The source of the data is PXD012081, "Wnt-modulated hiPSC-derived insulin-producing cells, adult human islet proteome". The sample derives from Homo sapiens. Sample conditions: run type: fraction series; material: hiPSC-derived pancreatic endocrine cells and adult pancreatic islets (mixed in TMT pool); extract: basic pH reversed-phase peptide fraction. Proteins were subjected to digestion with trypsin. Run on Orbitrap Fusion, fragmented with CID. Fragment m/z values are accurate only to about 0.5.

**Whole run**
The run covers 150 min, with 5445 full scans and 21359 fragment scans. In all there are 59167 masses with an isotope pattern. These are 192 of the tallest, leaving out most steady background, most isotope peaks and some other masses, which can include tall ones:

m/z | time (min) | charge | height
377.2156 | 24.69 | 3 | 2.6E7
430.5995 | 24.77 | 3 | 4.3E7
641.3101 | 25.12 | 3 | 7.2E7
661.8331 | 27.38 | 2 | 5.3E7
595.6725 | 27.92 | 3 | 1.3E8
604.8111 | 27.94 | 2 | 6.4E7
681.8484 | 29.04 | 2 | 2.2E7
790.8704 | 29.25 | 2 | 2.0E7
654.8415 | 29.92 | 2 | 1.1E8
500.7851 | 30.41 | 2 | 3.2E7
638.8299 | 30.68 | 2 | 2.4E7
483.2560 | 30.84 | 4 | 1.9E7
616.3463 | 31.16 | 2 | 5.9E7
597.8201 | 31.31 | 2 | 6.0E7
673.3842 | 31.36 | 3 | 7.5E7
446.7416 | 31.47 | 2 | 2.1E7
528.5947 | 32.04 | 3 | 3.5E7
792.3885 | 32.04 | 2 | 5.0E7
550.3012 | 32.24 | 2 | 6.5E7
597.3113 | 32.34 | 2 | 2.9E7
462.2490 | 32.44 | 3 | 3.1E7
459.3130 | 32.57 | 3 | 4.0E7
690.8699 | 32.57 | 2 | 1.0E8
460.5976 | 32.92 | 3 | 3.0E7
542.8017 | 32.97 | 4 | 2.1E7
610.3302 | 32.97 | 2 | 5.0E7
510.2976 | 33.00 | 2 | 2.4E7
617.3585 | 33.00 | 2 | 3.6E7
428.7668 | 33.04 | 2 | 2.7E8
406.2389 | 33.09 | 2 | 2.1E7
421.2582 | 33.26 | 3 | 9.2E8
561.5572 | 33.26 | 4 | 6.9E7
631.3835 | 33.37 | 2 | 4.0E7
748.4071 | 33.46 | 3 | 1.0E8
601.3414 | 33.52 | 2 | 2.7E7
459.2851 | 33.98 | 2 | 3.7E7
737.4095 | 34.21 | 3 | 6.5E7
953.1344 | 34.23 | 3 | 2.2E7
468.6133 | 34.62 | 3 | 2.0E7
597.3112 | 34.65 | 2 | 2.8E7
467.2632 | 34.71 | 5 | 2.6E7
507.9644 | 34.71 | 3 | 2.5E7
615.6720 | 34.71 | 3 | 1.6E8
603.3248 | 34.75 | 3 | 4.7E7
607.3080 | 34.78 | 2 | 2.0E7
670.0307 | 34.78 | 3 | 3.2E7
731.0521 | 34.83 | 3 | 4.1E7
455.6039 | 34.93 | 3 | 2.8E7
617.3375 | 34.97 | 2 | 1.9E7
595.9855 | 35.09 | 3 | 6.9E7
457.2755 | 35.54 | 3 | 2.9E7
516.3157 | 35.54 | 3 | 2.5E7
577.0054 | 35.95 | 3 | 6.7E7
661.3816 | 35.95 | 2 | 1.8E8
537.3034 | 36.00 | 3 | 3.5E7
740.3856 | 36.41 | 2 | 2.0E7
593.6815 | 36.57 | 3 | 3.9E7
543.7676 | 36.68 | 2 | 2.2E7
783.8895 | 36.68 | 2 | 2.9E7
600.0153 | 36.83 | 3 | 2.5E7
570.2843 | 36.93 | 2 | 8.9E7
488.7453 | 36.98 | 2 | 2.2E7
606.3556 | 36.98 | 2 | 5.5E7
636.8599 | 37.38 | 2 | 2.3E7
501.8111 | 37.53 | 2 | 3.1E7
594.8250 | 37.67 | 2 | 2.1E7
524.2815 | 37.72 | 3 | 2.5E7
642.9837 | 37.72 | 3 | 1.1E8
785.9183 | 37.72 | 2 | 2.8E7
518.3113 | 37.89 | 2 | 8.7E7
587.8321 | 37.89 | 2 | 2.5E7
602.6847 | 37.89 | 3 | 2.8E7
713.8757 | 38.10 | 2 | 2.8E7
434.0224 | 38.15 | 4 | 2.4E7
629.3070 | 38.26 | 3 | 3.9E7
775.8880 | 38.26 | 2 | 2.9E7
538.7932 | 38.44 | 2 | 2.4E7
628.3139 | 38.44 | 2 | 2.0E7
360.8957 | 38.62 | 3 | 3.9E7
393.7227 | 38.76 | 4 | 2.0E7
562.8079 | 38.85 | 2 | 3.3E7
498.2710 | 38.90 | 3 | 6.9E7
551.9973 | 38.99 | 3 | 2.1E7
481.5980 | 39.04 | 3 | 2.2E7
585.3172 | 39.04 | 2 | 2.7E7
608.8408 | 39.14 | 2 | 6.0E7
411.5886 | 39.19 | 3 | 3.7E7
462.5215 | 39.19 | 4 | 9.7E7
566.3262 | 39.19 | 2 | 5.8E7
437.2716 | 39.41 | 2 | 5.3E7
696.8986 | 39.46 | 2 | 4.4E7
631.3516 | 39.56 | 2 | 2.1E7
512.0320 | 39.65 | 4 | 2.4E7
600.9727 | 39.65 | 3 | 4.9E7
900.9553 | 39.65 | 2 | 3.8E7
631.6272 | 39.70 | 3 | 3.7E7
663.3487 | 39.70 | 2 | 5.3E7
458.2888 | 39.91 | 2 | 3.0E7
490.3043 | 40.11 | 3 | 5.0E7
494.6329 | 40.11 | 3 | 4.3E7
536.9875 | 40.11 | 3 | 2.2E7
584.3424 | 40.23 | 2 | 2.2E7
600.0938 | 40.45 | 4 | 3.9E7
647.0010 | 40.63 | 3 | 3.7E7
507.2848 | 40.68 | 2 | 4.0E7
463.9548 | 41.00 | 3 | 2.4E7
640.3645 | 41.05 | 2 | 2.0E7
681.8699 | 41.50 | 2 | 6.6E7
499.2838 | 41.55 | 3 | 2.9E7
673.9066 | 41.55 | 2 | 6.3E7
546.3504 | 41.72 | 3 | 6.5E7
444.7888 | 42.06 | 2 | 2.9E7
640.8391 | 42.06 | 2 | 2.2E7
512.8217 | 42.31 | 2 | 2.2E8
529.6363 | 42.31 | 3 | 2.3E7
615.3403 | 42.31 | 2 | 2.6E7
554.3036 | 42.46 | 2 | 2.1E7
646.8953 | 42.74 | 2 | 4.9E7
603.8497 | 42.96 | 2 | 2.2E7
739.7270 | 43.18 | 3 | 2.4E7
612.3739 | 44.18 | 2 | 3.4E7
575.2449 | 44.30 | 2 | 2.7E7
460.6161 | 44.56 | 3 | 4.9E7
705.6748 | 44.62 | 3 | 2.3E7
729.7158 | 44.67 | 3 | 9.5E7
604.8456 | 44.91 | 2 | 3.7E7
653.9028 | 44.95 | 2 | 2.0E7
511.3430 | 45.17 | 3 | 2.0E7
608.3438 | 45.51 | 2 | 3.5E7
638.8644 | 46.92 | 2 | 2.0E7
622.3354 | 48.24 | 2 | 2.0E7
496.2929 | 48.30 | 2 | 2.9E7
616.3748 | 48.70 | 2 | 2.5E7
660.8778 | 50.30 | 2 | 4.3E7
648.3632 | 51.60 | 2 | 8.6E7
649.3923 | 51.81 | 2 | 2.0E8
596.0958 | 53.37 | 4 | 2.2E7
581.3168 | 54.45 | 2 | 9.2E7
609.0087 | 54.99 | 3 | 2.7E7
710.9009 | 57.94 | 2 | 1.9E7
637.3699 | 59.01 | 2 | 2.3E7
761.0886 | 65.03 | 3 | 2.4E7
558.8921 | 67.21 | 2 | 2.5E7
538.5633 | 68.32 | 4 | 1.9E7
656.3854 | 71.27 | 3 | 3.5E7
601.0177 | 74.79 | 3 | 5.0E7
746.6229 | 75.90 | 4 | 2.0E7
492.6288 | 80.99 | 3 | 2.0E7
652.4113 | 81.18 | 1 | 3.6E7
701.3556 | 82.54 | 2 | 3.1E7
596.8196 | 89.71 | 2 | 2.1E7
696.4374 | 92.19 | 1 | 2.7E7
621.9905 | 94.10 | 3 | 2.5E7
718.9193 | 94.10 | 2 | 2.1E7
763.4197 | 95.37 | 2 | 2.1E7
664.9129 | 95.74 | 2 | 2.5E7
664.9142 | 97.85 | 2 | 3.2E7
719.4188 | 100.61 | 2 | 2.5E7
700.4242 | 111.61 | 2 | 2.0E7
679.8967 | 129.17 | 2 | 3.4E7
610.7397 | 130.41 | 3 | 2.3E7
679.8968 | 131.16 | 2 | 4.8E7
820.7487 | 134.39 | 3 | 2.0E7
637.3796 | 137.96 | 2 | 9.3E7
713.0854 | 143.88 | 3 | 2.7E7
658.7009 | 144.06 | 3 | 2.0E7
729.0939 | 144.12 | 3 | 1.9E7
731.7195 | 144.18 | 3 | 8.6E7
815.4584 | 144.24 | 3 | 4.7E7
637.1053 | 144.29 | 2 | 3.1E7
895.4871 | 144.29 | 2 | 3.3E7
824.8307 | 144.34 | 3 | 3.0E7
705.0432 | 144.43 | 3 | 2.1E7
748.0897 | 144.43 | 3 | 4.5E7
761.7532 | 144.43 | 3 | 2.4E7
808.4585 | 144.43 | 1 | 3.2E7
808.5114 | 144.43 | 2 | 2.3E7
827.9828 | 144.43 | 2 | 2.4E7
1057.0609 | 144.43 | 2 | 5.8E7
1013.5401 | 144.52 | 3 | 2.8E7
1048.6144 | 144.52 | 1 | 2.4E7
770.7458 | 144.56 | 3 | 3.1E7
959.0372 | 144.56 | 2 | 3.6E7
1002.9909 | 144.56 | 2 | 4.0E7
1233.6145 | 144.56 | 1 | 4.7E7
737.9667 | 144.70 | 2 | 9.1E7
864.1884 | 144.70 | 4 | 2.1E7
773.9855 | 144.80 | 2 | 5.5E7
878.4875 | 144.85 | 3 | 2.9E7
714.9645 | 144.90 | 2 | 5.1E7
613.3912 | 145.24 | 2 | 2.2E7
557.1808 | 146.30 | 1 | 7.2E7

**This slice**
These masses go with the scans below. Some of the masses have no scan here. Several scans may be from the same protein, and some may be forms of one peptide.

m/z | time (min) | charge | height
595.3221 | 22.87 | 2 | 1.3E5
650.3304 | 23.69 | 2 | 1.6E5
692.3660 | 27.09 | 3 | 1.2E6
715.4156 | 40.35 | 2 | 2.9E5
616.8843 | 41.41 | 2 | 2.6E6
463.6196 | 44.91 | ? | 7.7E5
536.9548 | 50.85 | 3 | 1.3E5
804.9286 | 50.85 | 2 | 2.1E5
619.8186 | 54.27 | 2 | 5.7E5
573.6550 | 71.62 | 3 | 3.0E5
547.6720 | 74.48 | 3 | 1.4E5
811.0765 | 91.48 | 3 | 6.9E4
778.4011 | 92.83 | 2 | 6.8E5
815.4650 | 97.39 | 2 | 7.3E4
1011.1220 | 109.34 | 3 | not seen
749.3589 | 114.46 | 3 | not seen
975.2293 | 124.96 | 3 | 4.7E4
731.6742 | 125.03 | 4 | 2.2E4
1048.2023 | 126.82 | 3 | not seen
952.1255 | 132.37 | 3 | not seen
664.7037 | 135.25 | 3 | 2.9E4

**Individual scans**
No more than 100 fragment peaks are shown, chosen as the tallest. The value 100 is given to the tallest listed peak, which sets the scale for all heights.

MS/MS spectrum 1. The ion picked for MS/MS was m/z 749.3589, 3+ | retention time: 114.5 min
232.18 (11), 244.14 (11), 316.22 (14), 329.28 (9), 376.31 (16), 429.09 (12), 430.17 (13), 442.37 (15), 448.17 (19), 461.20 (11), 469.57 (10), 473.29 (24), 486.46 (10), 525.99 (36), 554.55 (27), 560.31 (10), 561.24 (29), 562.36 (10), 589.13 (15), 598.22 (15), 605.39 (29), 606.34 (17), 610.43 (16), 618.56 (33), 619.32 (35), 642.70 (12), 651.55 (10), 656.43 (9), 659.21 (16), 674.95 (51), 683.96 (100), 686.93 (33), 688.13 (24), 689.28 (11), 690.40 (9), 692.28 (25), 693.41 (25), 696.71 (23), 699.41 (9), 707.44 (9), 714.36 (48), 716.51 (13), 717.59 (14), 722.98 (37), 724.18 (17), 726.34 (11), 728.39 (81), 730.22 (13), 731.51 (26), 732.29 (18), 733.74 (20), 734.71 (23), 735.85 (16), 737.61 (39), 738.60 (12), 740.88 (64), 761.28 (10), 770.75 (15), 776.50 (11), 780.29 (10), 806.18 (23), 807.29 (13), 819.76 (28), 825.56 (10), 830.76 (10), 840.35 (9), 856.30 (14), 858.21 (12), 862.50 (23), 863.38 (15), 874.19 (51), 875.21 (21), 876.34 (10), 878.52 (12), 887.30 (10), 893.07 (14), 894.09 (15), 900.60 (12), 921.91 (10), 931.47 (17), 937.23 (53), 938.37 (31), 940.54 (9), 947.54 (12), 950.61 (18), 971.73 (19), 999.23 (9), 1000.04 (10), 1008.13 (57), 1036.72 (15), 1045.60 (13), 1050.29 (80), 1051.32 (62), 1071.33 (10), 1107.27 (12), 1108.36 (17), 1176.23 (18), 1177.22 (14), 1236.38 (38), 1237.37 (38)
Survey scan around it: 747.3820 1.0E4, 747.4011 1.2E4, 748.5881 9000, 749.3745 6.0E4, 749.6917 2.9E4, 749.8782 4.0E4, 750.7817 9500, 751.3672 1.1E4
Assignments: 232.18 (y2+), 461.20 (y4+), 473.29 (b3+), 560.31 (y9++), 598.22 (y5+), 659.21 (b4+), 686.93 (y12++), 874.19 (b6+), 875.21 (b6+ 13C), 950.61 (b15++), 1008.13 (b16++), 1036.72 (b17++)
Sequence: (tmt)-DGAWTNPVGTC(cam)LFHNN(deam)GR, probability 95%
Protein: Probable E3 ubiquitin-protein ligase HECTD4 (HECTD4, Q9Y4D8)

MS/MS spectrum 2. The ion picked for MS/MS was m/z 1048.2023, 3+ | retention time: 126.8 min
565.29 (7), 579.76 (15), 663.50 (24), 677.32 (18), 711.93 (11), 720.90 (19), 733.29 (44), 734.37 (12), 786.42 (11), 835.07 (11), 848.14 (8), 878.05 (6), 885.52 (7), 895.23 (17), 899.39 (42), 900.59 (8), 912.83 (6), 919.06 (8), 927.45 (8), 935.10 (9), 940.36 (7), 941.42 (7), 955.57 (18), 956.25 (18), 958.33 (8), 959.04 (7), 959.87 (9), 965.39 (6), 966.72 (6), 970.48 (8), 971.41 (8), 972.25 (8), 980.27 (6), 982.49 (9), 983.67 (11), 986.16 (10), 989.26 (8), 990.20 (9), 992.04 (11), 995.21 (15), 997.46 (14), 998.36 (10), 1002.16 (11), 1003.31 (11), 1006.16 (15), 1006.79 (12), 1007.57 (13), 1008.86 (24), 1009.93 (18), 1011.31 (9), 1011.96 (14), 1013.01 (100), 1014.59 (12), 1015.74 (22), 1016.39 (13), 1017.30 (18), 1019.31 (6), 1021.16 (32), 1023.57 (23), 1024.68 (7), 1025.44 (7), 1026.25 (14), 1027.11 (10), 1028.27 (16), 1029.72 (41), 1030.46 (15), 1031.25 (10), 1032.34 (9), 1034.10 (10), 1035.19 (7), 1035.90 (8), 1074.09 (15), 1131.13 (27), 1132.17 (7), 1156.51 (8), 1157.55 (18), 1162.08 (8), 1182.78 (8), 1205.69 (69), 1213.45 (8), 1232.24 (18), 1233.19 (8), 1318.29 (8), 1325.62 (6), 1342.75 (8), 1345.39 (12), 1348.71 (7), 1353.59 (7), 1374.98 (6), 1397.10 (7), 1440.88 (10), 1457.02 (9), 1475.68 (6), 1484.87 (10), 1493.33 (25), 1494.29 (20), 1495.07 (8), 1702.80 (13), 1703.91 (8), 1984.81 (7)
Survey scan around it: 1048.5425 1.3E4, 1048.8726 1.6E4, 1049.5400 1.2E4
Assignments: 677.32 (b8++), 720.90 (b9++), 733.29 (y9+), 734.37 (y9+ 13C), 848.14 (y10+), 895.23 (y19++), 899.39 (b12++), 956.25 (b13++), 959.04 (y11-H2O+), 997.46 (b14-H2O++), 1006.16 (b14++), 1011.31 (b5-NH3+), 1028.27 (b5+), 1074.09 (y12+), 1131.13 (y13+), 1132.17 (y13+ 13C), 1157.55 (b6+), 1205.69 (b18++), 1232.24 (y14+), 1233.19 (y14+ 13C), 1325.62 (a8+), 1345.39 (y15+), 1348.71 (b22++), 1353.59 (b8+), 1475.68 (b26-H2O++), 1484.87 (b26++)
Sequence: (tmt)-GPTWK(tmt)EPVSPMELTGPEDGAASSGAGR, probability 99%
Protein: Lysine-specific demethylase 4B (KDM4B, O94953)

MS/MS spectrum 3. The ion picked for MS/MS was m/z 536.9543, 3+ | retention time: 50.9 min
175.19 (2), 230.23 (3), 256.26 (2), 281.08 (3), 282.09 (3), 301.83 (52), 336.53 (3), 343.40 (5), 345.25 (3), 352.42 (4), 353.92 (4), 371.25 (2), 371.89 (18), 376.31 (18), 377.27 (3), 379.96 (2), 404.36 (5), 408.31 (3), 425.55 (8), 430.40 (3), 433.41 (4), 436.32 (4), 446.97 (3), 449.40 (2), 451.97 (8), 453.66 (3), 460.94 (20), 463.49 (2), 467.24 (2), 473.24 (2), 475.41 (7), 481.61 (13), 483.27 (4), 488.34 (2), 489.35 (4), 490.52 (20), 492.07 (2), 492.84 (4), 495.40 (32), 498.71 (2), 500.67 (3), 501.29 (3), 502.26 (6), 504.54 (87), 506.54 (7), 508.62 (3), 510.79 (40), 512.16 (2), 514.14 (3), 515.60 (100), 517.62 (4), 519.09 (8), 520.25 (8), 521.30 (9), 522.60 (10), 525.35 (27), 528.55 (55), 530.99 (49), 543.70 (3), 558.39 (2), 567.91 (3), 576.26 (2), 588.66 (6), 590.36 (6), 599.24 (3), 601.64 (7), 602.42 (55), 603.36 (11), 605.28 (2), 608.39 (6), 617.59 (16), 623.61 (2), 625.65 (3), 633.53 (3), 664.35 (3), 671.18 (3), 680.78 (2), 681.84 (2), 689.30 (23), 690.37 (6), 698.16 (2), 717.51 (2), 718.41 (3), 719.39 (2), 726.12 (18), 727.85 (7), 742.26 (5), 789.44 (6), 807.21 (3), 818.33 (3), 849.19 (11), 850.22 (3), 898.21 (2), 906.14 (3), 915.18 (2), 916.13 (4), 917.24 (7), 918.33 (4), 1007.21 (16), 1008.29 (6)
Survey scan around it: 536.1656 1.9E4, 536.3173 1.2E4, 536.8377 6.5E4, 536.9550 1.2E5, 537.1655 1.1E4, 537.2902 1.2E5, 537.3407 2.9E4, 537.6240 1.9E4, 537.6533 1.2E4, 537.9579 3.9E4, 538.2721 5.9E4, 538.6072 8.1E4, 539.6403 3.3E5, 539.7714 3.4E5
Assignments: 301.83 (y3++), 371.89 (y5-H2O++), 376.31 (y1+), 377.27 (y1+ 13C), 425.55 (b5++), 460.94 (y6++), 489.35 (b2+), 495.40 (b7-H2O++), 504.54 (b7++), 530.99 (p-H2O+++), 576.26 (b3+), 602.42 (y3+), 603.36 (y3+ 13C), 617.59 (b9++ or y9-H2O++), 689.30 (b4+), 690.37 (b4+ 13C), 849.19 (b5+), 850.22 (b5+ 13C), 1007.21 (b7+), 1008.29 (b7+ 13C)
Sequence: (tmt)-QMSLC(cam)GTPEK(tmt), probability 99%
Protein: Ubiquitin carboxyl-terminal hydrolase 24 (USP24, Q9UPU5)

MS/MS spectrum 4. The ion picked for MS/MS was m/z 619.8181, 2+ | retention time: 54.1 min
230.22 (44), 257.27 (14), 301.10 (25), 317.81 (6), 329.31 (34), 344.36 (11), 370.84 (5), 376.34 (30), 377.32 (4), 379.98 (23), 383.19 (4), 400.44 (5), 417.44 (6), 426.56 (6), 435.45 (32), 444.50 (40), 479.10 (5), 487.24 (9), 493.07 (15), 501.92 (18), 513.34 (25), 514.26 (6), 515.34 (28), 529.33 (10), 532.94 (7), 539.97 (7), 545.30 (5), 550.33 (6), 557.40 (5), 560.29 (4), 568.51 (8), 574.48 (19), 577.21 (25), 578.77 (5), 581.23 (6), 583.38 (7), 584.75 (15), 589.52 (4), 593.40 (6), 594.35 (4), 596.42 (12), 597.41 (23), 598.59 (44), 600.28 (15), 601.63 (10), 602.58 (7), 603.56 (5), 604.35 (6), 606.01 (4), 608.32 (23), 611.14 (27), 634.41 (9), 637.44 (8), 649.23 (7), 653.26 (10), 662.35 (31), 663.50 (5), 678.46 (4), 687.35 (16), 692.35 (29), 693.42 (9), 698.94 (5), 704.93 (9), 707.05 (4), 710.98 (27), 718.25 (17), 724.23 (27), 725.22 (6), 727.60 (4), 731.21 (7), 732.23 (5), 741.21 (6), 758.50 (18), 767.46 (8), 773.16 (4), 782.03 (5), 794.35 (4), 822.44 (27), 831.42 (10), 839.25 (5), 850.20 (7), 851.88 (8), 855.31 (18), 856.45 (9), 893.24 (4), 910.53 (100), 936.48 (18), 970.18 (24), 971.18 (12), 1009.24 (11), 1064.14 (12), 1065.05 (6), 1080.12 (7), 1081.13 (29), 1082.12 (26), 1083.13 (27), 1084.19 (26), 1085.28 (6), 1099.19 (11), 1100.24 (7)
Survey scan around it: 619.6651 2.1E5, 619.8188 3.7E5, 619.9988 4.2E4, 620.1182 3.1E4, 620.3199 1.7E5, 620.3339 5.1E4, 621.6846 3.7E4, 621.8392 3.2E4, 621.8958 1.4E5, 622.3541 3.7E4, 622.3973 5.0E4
Assignments: 329.31 (b1+), 487.24 (a2+), 515.34 (b2+), 560.29 (y4-NH3+), 577.21 (y4+), 611.14 (p-H2O++), 634.41 (a3+), 662.35 (b3+), 663.50 (b3+ 13C), 724.23 (y5+), 725.22 (y5+ 13C), 822.44 (b4+), 910.53 (y6+), 936.48 (b5+)
Sequence: (tmt)-VWFC(cam)NQR, probability 99%
Protein: POU domain, class 4, transcription factor 1 (POU4F1, Q01851) (or a close relative)

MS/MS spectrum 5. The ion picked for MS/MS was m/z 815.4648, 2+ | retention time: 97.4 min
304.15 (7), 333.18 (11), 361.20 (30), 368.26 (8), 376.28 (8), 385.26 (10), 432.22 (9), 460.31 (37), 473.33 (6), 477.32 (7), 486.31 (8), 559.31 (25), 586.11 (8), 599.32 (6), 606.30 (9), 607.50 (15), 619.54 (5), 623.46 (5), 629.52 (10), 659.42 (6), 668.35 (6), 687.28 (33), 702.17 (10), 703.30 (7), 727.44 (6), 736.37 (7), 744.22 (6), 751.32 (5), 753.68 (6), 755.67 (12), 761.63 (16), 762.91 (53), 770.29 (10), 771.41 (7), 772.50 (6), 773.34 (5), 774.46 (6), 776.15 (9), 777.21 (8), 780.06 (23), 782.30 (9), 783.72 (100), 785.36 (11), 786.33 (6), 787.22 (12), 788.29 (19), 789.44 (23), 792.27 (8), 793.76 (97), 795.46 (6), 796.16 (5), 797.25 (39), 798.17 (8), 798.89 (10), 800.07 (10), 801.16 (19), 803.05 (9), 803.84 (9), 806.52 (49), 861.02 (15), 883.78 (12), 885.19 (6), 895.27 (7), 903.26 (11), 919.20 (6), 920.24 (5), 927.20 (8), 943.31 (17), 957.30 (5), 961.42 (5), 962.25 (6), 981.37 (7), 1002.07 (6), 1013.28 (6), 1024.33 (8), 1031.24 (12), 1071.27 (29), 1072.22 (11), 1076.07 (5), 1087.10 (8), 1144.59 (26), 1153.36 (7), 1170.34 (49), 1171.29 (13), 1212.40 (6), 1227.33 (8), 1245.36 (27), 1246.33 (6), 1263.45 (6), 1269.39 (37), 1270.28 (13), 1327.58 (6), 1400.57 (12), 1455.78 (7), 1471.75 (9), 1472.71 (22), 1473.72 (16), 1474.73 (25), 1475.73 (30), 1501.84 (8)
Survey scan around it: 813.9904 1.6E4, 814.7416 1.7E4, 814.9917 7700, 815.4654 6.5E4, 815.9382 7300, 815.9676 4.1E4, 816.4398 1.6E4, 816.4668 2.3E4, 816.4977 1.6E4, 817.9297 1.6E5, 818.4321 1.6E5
Assignments: 333.18 (a1+), 361.20 (b1+), 385.26 (y3+), 432.22 (a2+), 460.31 (b2+), 486.31 (y4+), 559.31 (b3+), 599.32 (y5+), 687.28 (b4+), 727.44 (y6+), 788.29 (a5+), 797.25 (y7-NH3+), 798.17 (y7-NH3+ 13C), 806.52 (p-H2O++), 885.19 (b6-H2O+), 903.26 (b6+), 943.31 (y8+), 1013.28 (b7-H2O+), 1031.24 (b7+), 1071.27 (y9+), 1072.22 (y9+ 13C), 1144.59 (b8+), 1170.34 (y10+), 1171.29 (y10+ 13C), 1245.36 (b9+), 1246.33 (b9+ 13C), 1269.39 (y11+), 1270.28 (y11+ 13C), 1455.78 (b11+)
Sequence: (tmt)-MVVQESQLTPLR, probability 99%
Protein: FRAS1-related extracellular matrix protein 2 (FREM2, Q5SZK8)

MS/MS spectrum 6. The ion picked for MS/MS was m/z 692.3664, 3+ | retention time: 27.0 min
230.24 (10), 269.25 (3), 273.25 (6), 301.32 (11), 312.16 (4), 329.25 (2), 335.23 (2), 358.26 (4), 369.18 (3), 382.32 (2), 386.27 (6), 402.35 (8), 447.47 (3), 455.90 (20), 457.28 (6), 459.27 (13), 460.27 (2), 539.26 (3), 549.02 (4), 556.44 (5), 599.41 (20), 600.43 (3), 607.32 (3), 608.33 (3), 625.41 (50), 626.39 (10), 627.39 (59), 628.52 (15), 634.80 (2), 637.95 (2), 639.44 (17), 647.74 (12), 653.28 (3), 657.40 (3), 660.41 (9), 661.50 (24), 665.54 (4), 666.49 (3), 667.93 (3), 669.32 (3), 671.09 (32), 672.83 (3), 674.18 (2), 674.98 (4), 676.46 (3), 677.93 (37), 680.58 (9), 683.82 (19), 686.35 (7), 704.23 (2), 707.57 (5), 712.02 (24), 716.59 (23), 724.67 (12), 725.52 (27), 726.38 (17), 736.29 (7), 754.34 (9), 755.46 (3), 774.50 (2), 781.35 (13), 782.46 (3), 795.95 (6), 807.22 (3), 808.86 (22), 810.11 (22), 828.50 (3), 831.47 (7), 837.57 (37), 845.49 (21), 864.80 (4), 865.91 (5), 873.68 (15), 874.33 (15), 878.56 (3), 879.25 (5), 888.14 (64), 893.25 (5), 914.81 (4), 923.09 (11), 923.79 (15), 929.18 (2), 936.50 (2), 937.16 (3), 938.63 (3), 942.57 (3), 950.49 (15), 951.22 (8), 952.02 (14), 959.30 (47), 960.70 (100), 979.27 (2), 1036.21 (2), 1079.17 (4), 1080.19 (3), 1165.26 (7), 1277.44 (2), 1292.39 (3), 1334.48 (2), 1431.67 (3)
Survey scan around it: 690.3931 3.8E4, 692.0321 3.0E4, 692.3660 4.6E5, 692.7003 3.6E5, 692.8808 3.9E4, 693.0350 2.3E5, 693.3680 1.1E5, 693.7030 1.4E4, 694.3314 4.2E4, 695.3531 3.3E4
Assignments: 230.24 (b3++), 273.25 (a1+), 301.32 (b1+), 312.16 (y3-NH3+), 329.25 (y3+), 386.27 (y4+), 402.35 (b2+), 455.90 (y9++), 457.28 (y5+), 459.27 (b3+), 460.27 (b3+ 13C), 549.02 (y11++), 556.44 (b4+), 599.41 (y12++ or a5+), 607.32 (y7-H2O+), 625.41 (y7+), 626.39 (y7+ 13C), 627.39 (b5+), 628.52 (b5+ 13C), 647.74 (y13++), 661.50 (b12++), 676.46 (y14++), 724.67 (y15++ or b6+), 754.34 (y8+), 755.46 (y8+ 13C), 774.50 (b14++), 781.35 (b7+), 782.46 (b7+ 13C), 808.86 (y17++), 810.11 (b15++), 837.57 (y18++), 845.49 (b16++), 874.33 (b17++), 878.56 (b8+), 888.14 (y19++), 951.22 (b19++)
Sequence: (tmt)-ATGPAPGPTGEREPAAGPGR, probability 99%
Protein: Microtubule-associated protein 6 (MAP6, Q96JE9)

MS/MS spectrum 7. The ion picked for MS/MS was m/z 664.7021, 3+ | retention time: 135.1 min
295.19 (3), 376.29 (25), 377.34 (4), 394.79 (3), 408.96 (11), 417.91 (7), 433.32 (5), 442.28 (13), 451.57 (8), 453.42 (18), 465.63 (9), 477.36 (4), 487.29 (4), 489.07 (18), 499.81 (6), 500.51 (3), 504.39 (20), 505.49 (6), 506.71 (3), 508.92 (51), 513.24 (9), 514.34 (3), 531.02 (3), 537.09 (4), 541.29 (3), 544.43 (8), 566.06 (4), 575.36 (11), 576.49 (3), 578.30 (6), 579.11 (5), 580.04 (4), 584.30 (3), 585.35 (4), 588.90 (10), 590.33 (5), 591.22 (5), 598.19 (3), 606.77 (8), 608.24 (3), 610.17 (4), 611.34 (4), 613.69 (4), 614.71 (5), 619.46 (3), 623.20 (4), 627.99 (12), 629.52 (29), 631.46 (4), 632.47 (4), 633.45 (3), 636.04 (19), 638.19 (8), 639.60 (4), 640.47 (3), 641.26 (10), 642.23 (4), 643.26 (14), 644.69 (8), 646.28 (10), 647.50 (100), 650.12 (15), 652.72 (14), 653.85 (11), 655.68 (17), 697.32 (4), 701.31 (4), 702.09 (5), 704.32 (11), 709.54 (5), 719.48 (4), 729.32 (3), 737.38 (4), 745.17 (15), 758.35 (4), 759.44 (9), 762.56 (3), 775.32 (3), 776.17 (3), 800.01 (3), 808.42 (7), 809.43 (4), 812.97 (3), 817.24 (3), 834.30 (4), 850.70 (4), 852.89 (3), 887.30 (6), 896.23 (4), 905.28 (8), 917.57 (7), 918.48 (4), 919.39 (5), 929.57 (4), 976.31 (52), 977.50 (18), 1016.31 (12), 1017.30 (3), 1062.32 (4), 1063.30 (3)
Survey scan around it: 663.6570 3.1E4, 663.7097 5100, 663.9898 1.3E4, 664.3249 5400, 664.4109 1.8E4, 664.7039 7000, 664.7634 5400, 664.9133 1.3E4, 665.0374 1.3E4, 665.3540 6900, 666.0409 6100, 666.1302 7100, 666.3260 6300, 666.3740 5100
Assignments: 376.29 (y1+), 377.34 (y1+ 13C), 453.42 (b6++), 489.07 (b7++), 504.39 (y2+), 505.49 (y2+ 13C), 508.92 (y8++), 575.36 (y3+), 576.49 (y3+ 13C), 636.04 (b11-H2O++), 704.32 (y4+), 745.17 (b13++), 775.32 (y5+), 919.39 (y7+), 976.31 (b7+), 977.50 (b7+ 13C)
Sequence: (tmt)-TFLGWAAPGSAEAQK(tmt), probability 99%
Protein: Ral guanine nucleotide dissociation stimulator-like 3 (RGL3, Q3MIN7)

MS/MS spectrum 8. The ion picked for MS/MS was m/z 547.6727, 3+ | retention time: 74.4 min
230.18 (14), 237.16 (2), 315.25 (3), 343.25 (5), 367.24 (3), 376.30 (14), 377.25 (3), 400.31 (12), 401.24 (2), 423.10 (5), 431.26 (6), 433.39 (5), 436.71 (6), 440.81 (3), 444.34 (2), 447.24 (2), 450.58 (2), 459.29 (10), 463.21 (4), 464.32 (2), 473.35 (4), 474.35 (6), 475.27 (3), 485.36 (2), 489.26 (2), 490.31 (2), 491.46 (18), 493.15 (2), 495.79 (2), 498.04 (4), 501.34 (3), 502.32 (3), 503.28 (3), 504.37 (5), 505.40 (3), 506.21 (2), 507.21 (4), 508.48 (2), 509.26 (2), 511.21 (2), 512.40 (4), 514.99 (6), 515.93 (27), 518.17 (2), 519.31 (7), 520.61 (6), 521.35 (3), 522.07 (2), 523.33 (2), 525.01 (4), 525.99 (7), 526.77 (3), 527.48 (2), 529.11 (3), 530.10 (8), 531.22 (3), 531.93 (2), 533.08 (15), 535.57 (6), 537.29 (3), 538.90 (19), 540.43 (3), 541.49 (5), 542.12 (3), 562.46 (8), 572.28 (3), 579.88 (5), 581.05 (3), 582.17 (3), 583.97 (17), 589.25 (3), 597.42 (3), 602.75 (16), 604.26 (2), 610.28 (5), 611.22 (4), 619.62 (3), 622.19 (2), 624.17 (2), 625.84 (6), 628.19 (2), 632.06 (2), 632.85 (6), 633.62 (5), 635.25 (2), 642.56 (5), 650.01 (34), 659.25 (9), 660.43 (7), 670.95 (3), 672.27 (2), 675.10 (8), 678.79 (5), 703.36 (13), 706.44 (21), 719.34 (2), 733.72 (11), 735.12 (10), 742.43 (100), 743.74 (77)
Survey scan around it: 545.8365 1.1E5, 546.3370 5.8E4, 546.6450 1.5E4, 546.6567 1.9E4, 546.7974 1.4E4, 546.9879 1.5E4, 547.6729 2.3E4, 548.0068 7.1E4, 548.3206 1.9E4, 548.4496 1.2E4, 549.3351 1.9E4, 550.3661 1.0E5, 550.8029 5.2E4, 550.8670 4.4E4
Assignments: 376.30 (y1+), 377.25 (y1+ 13C), 474.35 (b2+), 491.46 (y4++), 650.01 (y7++), 733.72 (y2+)
Sequence: (tmt)-IMGETFK(tmt)K(tmt), probability 98%
Protein: Probable E3 ubiquitin-protein ligase HECTD4 (HECTD4, Q9Y4D8)

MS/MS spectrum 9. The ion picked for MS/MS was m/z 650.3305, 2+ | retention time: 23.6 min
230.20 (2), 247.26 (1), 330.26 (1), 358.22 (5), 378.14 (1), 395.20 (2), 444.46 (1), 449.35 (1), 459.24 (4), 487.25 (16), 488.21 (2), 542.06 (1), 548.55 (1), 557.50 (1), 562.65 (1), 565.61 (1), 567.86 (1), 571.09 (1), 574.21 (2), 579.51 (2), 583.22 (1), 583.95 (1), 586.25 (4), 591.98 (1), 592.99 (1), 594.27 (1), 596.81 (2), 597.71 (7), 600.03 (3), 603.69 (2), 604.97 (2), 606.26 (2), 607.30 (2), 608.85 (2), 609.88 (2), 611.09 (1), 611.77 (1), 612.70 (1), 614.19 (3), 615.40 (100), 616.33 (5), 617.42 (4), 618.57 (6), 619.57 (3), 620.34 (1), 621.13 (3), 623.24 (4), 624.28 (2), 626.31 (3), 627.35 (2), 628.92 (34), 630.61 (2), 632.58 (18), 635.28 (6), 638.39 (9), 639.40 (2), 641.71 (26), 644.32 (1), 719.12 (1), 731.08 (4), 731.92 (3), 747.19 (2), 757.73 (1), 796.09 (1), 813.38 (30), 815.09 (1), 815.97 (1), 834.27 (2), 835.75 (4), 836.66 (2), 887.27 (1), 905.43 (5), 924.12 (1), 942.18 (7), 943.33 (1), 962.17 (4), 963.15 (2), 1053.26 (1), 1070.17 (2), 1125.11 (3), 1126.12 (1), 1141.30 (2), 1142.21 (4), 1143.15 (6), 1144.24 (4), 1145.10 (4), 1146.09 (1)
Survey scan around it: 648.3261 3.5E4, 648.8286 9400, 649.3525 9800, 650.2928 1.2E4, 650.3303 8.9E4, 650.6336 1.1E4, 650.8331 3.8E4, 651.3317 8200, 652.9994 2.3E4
Assignments: 358.22 (b1+), 459.24 (a2+), 487.25 (b2+), 488.21 (b2+ 13C), 813.38 (y7+), 834.27 (b5+), 905.43 (b6+)
Sequence: (tmt)-QEPYSAGYR, probability 99%
Protein: Arf-GAP with dual PH domain-containing protein 1 (ADAP1, O75689)

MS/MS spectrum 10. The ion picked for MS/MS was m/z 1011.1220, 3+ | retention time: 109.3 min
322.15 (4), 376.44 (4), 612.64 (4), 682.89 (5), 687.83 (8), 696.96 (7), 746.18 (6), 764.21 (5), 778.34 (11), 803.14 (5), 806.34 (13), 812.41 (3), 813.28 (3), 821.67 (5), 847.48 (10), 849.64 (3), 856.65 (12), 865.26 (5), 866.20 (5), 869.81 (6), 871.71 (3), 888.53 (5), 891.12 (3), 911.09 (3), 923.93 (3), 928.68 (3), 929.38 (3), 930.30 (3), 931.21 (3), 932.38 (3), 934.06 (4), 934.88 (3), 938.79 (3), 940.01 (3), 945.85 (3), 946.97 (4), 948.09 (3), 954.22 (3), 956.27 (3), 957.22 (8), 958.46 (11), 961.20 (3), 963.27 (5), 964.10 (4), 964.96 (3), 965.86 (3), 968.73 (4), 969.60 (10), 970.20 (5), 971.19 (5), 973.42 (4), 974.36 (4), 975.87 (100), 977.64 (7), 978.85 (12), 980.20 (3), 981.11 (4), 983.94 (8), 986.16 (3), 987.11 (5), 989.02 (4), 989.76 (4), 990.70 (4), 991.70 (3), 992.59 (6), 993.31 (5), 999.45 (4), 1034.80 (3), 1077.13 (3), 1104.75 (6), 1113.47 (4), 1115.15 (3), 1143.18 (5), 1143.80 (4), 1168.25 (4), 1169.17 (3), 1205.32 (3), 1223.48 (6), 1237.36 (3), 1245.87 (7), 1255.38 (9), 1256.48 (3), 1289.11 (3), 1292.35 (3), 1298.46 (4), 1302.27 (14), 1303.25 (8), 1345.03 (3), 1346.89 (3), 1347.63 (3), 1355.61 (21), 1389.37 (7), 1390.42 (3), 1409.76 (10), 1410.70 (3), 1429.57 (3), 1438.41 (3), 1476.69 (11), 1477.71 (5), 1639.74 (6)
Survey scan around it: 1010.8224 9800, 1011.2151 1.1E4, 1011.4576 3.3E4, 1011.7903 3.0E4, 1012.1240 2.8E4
Assignments: 322.15 (y2+), 687.83 (b11-H2O++), 746.18 (y6+), 778.34 (b12++), 803.14 (y7+), 806.34 (b6+), 856.65 (b14-H2O++ or b14-NH3++), 932.38 (y16++), 963.27 (y8+), 964.10 (y8+ 13C), 1113.47 (y19++), 1205.32 (y10+), 1255.38 (b10+), 1256.48 (b10+ 13C), 1302.27 (y11+), 1303.25 (y11+ 13C), 1345.03 (y24++), 1355.61 (b23++), 1389.37 (y12+), 1390.42 (y12+ 13C), 1476.69 (y13+), 1477.71 (y13+ 13C)
Sequence: (tmt)-IFSGGDQSFSHYSSPQNC(cam)GPPDDFR, probability 99%
Protein: Probable E3 ubiquitin-protein ligase HERC4 (HERC4, Q5GLZ8)

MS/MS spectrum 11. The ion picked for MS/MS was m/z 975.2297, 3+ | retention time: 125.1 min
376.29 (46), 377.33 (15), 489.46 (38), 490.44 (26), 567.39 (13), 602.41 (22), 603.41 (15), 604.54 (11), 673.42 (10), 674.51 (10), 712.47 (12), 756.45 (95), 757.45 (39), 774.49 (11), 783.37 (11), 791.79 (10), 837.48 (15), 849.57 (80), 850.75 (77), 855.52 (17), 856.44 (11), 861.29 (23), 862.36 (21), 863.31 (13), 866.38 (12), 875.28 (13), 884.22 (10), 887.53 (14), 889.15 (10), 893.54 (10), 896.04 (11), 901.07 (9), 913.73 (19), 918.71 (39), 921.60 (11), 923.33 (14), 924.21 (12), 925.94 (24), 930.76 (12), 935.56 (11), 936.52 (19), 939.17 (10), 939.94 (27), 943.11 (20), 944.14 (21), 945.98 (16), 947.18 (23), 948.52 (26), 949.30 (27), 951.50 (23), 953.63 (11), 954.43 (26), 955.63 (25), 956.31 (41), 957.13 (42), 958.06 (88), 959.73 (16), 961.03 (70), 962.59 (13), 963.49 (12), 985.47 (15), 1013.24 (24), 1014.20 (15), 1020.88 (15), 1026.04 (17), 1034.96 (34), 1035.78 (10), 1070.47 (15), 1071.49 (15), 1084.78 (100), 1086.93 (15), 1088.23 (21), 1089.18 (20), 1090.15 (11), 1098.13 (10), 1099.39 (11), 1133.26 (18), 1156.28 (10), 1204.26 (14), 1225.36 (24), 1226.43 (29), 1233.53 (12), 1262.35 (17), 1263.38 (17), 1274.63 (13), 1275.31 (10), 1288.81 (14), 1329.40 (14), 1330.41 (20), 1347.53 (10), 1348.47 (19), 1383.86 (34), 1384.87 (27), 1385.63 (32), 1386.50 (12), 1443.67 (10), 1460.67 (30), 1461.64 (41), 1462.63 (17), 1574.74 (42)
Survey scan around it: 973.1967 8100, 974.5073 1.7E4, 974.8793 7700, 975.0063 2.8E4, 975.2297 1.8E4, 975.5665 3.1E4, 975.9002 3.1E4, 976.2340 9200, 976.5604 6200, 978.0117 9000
Assignments: 376.29 (y1+), 377.33 (y1+ 13C), 489.46 (y2+), 602.41 (y3+), 712.47 (b5+), 756.45 (y5+), 757.45 (y5+ 13C), 783.37 (b6+), 791.79 (b11++), 837.48 (y6-H2O+), 849.57 (b12++), 855.52 (y6+), 856.44 (y6+ 13C), 866.38 (b7-H2O+), 913.73 (b13++), 954.43 (y7+), 956.31 (y14++), 985.47 (b15++ or a8+), 1020.88 (y15++), 1034.96 (b16++), 1084.78 (b17++), 1133.26 (b18++), 1156.28 (y18++), 1233.53 (y20++), 1274.63 (b21++)
Sequence: (tmt)-TQGPVATEPDK(tmt)DQGSVVPGLLK(tmt), probability 99%
Protein: Microtubule-associated protein 6 (MAP6, Q96JE9)

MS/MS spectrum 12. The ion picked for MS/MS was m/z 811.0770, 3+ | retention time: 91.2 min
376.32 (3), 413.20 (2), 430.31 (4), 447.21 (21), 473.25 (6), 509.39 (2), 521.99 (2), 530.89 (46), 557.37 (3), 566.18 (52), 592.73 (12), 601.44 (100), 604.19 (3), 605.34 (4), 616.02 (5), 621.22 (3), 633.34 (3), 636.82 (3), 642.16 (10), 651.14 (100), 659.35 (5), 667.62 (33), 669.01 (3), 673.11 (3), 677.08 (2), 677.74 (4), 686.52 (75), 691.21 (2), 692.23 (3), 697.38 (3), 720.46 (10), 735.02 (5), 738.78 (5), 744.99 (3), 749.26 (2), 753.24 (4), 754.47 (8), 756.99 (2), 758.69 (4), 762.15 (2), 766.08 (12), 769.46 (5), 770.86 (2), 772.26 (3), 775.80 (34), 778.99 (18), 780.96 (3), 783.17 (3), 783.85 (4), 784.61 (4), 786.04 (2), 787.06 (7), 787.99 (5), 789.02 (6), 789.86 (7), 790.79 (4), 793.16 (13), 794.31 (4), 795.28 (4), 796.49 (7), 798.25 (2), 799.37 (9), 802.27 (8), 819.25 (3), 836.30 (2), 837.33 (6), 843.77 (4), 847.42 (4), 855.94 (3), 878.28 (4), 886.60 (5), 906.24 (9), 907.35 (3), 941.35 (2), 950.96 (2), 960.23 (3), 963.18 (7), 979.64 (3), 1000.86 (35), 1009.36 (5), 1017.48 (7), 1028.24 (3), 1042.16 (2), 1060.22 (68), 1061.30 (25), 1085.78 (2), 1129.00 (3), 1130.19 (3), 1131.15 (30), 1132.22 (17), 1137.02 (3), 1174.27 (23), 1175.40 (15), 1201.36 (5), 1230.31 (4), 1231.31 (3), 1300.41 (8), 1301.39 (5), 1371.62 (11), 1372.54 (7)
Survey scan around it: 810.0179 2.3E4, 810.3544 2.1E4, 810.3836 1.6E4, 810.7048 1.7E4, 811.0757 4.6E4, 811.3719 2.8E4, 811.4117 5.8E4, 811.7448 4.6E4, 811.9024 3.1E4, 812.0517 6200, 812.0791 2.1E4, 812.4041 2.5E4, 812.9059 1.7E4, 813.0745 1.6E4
Assignments: 530.89 (y10++), 566.18 (y11++), 604.19 (b4+), 651.14 (y13++ or b11++), 686.52 (b12++), 691.21 (b5+), 754.47 (b14-H2O++), 819.25 (y7+), 906.24 (y8+), 907.35 (y8+ 13C), 963.18 (y9+), 1060.22 (y10+), 1061.30 (y10+ 13C), 1131.15 (y11+), 1132.22 (y11+ 13C), 1201.36 (b10+), 1230.31 (y12+), 1231.31 (y12+ 13C), 1300.41 (b11+), 1371.62 (b12+), 1372.54 (b12+ 13C)
Sequence: (tmt)-SISSSNPDLAVAPGSVDDEVSR, probability 99%
Protein: Dedicator of cytokinesis protein 6 (DOCK6, Q96HP0)

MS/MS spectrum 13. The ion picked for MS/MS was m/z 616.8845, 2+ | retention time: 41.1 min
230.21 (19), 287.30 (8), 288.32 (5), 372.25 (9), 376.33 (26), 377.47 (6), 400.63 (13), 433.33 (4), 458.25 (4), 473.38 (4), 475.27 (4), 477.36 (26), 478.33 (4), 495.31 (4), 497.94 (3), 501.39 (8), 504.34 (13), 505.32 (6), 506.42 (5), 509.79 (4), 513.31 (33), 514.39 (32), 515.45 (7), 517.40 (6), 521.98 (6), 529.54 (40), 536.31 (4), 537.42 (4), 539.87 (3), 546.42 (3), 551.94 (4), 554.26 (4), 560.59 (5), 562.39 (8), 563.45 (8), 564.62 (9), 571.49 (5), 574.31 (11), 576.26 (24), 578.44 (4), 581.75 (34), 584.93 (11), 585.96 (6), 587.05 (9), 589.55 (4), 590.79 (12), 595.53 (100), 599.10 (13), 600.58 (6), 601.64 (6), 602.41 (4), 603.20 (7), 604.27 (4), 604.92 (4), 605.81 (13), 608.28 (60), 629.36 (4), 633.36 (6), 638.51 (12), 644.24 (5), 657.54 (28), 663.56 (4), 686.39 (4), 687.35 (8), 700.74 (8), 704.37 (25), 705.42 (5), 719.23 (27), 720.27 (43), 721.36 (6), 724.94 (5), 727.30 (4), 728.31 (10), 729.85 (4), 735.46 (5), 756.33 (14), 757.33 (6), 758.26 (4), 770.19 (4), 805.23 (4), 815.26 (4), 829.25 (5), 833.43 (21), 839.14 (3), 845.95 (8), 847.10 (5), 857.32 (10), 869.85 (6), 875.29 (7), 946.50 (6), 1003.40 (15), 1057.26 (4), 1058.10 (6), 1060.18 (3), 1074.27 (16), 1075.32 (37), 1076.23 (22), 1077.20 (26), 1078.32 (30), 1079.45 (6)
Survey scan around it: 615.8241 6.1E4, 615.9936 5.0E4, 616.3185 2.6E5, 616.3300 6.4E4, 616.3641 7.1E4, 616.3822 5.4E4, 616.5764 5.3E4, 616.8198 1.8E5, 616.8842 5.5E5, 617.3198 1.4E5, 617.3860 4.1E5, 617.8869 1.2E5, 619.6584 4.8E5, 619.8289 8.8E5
Assignments: 287.30 (b1+), 372.25 (a2+), 376.33 (y1+), 377.47 (y1+ 13C), 477.36 (y2+), 478.33 (y2+ 13C), 501.39 (a3+), 529.54 (b3+), 576.26 (y3+), 608.28 (p-H2O++), 657.54 (b4+), 686.39 (y4-H2O+), 704.37 (y4+), 705.42 (y4+ 13C), 756.33 (b5+), 757.33 (b5+ 13C), 833.43 (y5+), 857.32 (b6+)
Sequence: (tmt)-GLEQVTK(tmt), probability 99%
Protein: Probable E3 ubiquitin-protein ligase HECTD4 (HECTD4, Q9Y4D8)

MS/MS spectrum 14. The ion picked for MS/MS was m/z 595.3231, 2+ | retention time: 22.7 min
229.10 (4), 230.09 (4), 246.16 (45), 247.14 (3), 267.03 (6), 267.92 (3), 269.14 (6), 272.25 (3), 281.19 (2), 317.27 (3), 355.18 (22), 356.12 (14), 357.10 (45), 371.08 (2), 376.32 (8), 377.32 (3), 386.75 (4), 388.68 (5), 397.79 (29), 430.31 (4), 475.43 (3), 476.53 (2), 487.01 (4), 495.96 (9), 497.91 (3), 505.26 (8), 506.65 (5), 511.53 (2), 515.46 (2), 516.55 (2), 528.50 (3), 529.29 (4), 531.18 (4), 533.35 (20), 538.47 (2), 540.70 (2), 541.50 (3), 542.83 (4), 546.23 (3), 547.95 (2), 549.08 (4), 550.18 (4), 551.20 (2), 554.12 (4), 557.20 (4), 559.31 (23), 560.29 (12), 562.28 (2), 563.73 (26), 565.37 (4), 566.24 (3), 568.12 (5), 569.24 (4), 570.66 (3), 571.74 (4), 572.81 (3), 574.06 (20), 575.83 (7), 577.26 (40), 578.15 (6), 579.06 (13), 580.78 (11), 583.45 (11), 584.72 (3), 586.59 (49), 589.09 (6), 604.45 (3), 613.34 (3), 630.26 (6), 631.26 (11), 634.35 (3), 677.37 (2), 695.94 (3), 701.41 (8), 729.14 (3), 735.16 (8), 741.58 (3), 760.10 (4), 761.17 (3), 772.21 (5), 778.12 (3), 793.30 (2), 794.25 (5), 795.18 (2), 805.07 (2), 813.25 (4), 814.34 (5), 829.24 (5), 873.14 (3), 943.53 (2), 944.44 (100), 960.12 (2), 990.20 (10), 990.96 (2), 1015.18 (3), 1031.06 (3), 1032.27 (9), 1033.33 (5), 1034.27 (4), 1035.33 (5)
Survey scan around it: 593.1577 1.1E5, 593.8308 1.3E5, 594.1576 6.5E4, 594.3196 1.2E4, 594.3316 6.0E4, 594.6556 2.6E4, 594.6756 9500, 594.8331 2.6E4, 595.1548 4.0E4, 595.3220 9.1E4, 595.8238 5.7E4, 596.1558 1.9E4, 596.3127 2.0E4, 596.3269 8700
Assignments: 229.10 (y2-NH3+), 246.16 (y2+), 317.27 (b1+), 430.31 (b2+), 559.31 (b3+), 560.29 (y5+), 586.59 (p-H2O++), 631.26 (y6+), 701.41 (b5+), 944.44 (b7+)
Sequence: (tmt)-SLEAAQDAR, probability 99%
Protein: Dedicator of cytokinesis protein 6 (DOCK6, Q96HP0)

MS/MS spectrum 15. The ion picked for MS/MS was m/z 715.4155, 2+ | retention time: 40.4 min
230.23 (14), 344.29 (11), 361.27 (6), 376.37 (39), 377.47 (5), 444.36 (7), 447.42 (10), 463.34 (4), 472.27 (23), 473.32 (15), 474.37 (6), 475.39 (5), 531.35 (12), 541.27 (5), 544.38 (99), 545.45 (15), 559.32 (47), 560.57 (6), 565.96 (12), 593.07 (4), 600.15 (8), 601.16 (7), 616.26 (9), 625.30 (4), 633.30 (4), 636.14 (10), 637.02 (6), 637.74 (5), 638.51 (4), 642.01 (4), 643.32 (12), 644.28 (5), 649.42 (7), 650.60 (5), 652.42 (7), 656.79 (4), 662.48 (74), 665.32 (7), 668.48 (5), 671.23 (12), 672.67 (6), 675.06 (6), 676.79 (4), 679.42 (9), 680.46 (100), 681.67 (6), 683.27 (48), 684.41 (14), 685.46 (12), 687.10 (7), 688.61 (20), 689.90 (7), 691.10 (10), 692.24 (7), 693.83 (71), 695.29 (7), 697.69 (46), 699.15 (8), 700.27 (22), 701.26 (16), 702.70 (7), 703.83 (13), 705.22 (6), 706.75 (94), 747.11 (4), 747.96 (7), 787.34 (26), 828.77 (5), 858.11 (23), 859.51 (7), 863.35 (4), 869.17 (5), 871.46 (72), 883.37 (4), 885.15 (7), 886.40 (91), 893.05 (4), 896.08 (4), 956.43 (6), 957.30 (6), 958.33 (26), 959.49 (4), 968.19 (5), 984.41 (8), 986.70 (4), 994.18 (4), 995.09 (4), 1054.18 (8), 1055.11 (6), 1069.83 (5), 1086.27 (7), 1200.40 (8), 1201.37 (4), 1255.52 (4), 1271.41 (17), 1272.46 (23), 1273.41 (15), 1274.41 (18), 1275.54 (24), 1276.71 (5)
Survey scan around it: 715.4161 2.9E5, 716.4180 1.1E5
Assignments: 344.29 (b1+), 376.37 (y1+), 377.47 (y1+ 13C), 447.42 (y2+), 472.27 (b2+), 531.35 (a3+), 541.27 (b3-H2O+), 544.38 (y3+), 545.45 (y3+ 13C), 559.32 (b3+), 643.32 (y4+), 644.28 (y4+ 13C), 706.75 (p-H2O++), 787.34 (b5+), 871.46 (y6+), 886.40 (b6+)
Sequence: (tmt)-NQSPMVPAK(tmt), probability 99%
Protein: Microtubule-associated protein 6 (MAP6, Q96JE9)

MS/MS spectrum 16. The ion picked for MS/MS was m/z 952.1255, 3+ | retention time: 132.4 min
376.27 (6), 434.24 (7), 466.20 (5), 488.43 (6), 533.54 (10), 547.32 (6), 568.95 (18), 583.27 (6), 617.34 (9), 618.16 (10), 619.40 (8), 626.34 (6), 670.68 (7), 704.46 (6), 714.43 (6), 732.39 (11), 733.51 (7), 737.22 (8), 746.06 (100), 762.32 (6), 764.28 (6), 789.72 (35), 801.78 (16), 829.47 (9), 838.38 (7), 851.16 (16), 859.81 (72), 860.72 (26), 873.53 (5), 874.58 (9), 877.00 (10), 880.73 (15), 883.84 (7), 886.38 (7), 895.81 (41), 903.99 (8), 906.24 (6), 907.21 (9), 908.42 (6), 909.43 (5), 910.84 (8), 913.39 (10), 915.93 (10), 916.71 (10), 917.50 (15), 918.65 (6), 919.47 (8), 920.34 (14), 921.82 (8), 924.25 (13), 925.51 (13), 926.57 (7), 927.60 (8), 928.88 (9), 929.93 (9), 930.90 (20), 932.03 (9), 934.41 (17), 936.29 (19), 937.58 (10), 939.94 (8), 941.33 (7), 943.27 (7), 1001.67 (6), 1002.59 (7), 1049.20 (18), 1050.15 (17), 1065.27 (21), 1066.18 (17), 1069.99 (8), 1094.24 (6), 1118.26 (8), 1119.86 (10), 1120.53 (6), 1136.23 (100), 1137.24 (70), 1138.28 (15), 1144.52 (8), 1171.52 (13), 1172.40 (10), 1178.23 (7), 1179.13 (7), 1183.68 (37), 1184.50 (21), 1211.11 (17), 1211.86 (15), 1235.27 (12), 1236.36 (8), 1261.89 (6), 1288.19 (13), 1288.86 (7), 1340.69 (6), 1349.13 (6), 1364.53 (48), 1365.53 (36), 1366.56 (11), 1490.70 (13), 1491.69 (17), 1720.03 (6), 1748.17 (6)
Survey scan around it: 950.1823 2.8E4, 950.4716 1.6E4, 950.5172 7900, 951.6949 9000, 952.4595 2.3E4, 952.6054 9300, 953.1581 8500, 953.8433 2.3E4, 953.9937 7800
Assignments: 618.16 (y12++), 746.06 (y15++), 762.32 (y7+), 859.81 (y17++ or b14++), 877.00 (y8+), 895.81 (y18++), 936.29 (b6+), 1049.20 (y10+), 1065.27 (b7+), 1066.18 (b7+ 13C), 1136.23 (y11+), 1137.24 (y11+ 13C), 1211.11 (b21++), 1235.27 (y12+), 1236.36 (y12+ 13C), 1340.69 (b24++), 1364.53 (b10+), 1365.53 (b10+ 13C)
Sequence: (tmt)-VTTEEFEAPMPSAVSGDDSQLTASR, probability 99%
Protein: Biorientation of chromosomes in cell division protein 1-like 1 (BOD1L1, Q8NFC6)

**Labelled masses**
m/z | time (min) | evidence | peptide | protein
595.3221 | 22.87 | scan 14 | (tmt)-SLEAAQDAR | DOCK6
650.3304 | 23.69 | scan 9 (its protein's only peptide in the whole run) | (tmt)-QEPYSAGYR | ADAP1 (rests on one peptide)
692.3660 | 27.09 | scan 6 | (tmt)-ATGPAPGPTGEREPAAGPGR | MAP6
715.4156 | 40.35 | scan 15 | (tmt)-NQSPMVPAK(tmt) | MAP6
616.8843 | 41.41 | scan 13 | (tmt)-GLEQVTK(tmt) | HECTD4
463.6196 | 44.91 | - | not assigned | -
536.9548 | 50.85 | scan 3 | (tmt)-QMSLC(cam)GTPEK(tmt) | USP24
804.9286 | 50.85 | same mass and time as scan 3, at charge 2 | (tmt)-QMSLC(cam)GTPEK(tmt) | USP24
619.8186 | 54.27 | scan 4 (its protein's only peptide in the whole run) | (tmt)-VWFC(cam)NQR | POU4F1 (or a close relative) (rests on one peptide)
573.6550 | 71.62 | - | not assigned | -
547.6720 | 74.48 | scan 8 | (tmt)-IMGETFK(tmt)K(tmt) | HECTD4
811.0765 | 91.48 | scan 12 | (tmt)-SISSSNPDLAVAPGSVDDEVSR | DOCK6
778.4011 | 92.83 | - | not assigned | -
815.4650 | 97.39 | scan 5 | (tmt)-MVVQESQLTPLR | FREM2
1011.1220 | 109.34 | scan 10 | (tmt)-IFSGGDQSFSHYSSPQNC(cam)GPPDDFR | HERC4
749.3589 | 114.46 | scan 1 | (tmt)-DGAWTNPVGTC(cam)LFHNN(deam)GR | HECTD4
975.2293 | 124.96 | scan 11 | (tmt)-TQGPVATEPDK(tmt)DQGSVVPGLLK(tmt) | MAP6
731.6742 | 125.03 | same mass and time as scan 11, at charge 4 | (tmt)-TQGPVATEPDK(tmt)DQGSVVPGLLK(tmt) | MAP6
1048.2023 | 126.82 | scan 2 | (tmt)-GPTWK(tmt)EPVSPMELTGPEDGAASSGAGR | KDM4B
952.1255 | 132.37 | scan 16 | (tmt)-VTTEEFEAPMPSAVSGDDSQLTASR | BOD1L1
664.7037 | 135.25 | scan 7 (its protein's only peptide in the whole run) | (tmt)-TFLGWAAPGSAEAQK(tmt) | RGL3 (rests on one peptide)

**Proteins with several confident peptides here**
- Scans 1, 8 and 13: 3 peptides of Probable E3 ubiquitin-protein ligase HECTD4 (HECTD4, Q9Y4D8). These scans cover residues 529-535, 943-950 and 2026-2043 of its 3996 residues.
- Scans 6, 11 and 15: 3 peptides of Microtubule-associated protein 6 (MAP6, Q96JE9). These scans cover residues 82-101, 451-472 and 539-547 of its 813 residues.
- Scans 12 and 14: 2 peptides of Dedicator of cytokinesis protein 6 (DOCK6, Q96HP0). These scans cover residues 818-826 and 880-901 of its 2047 residues.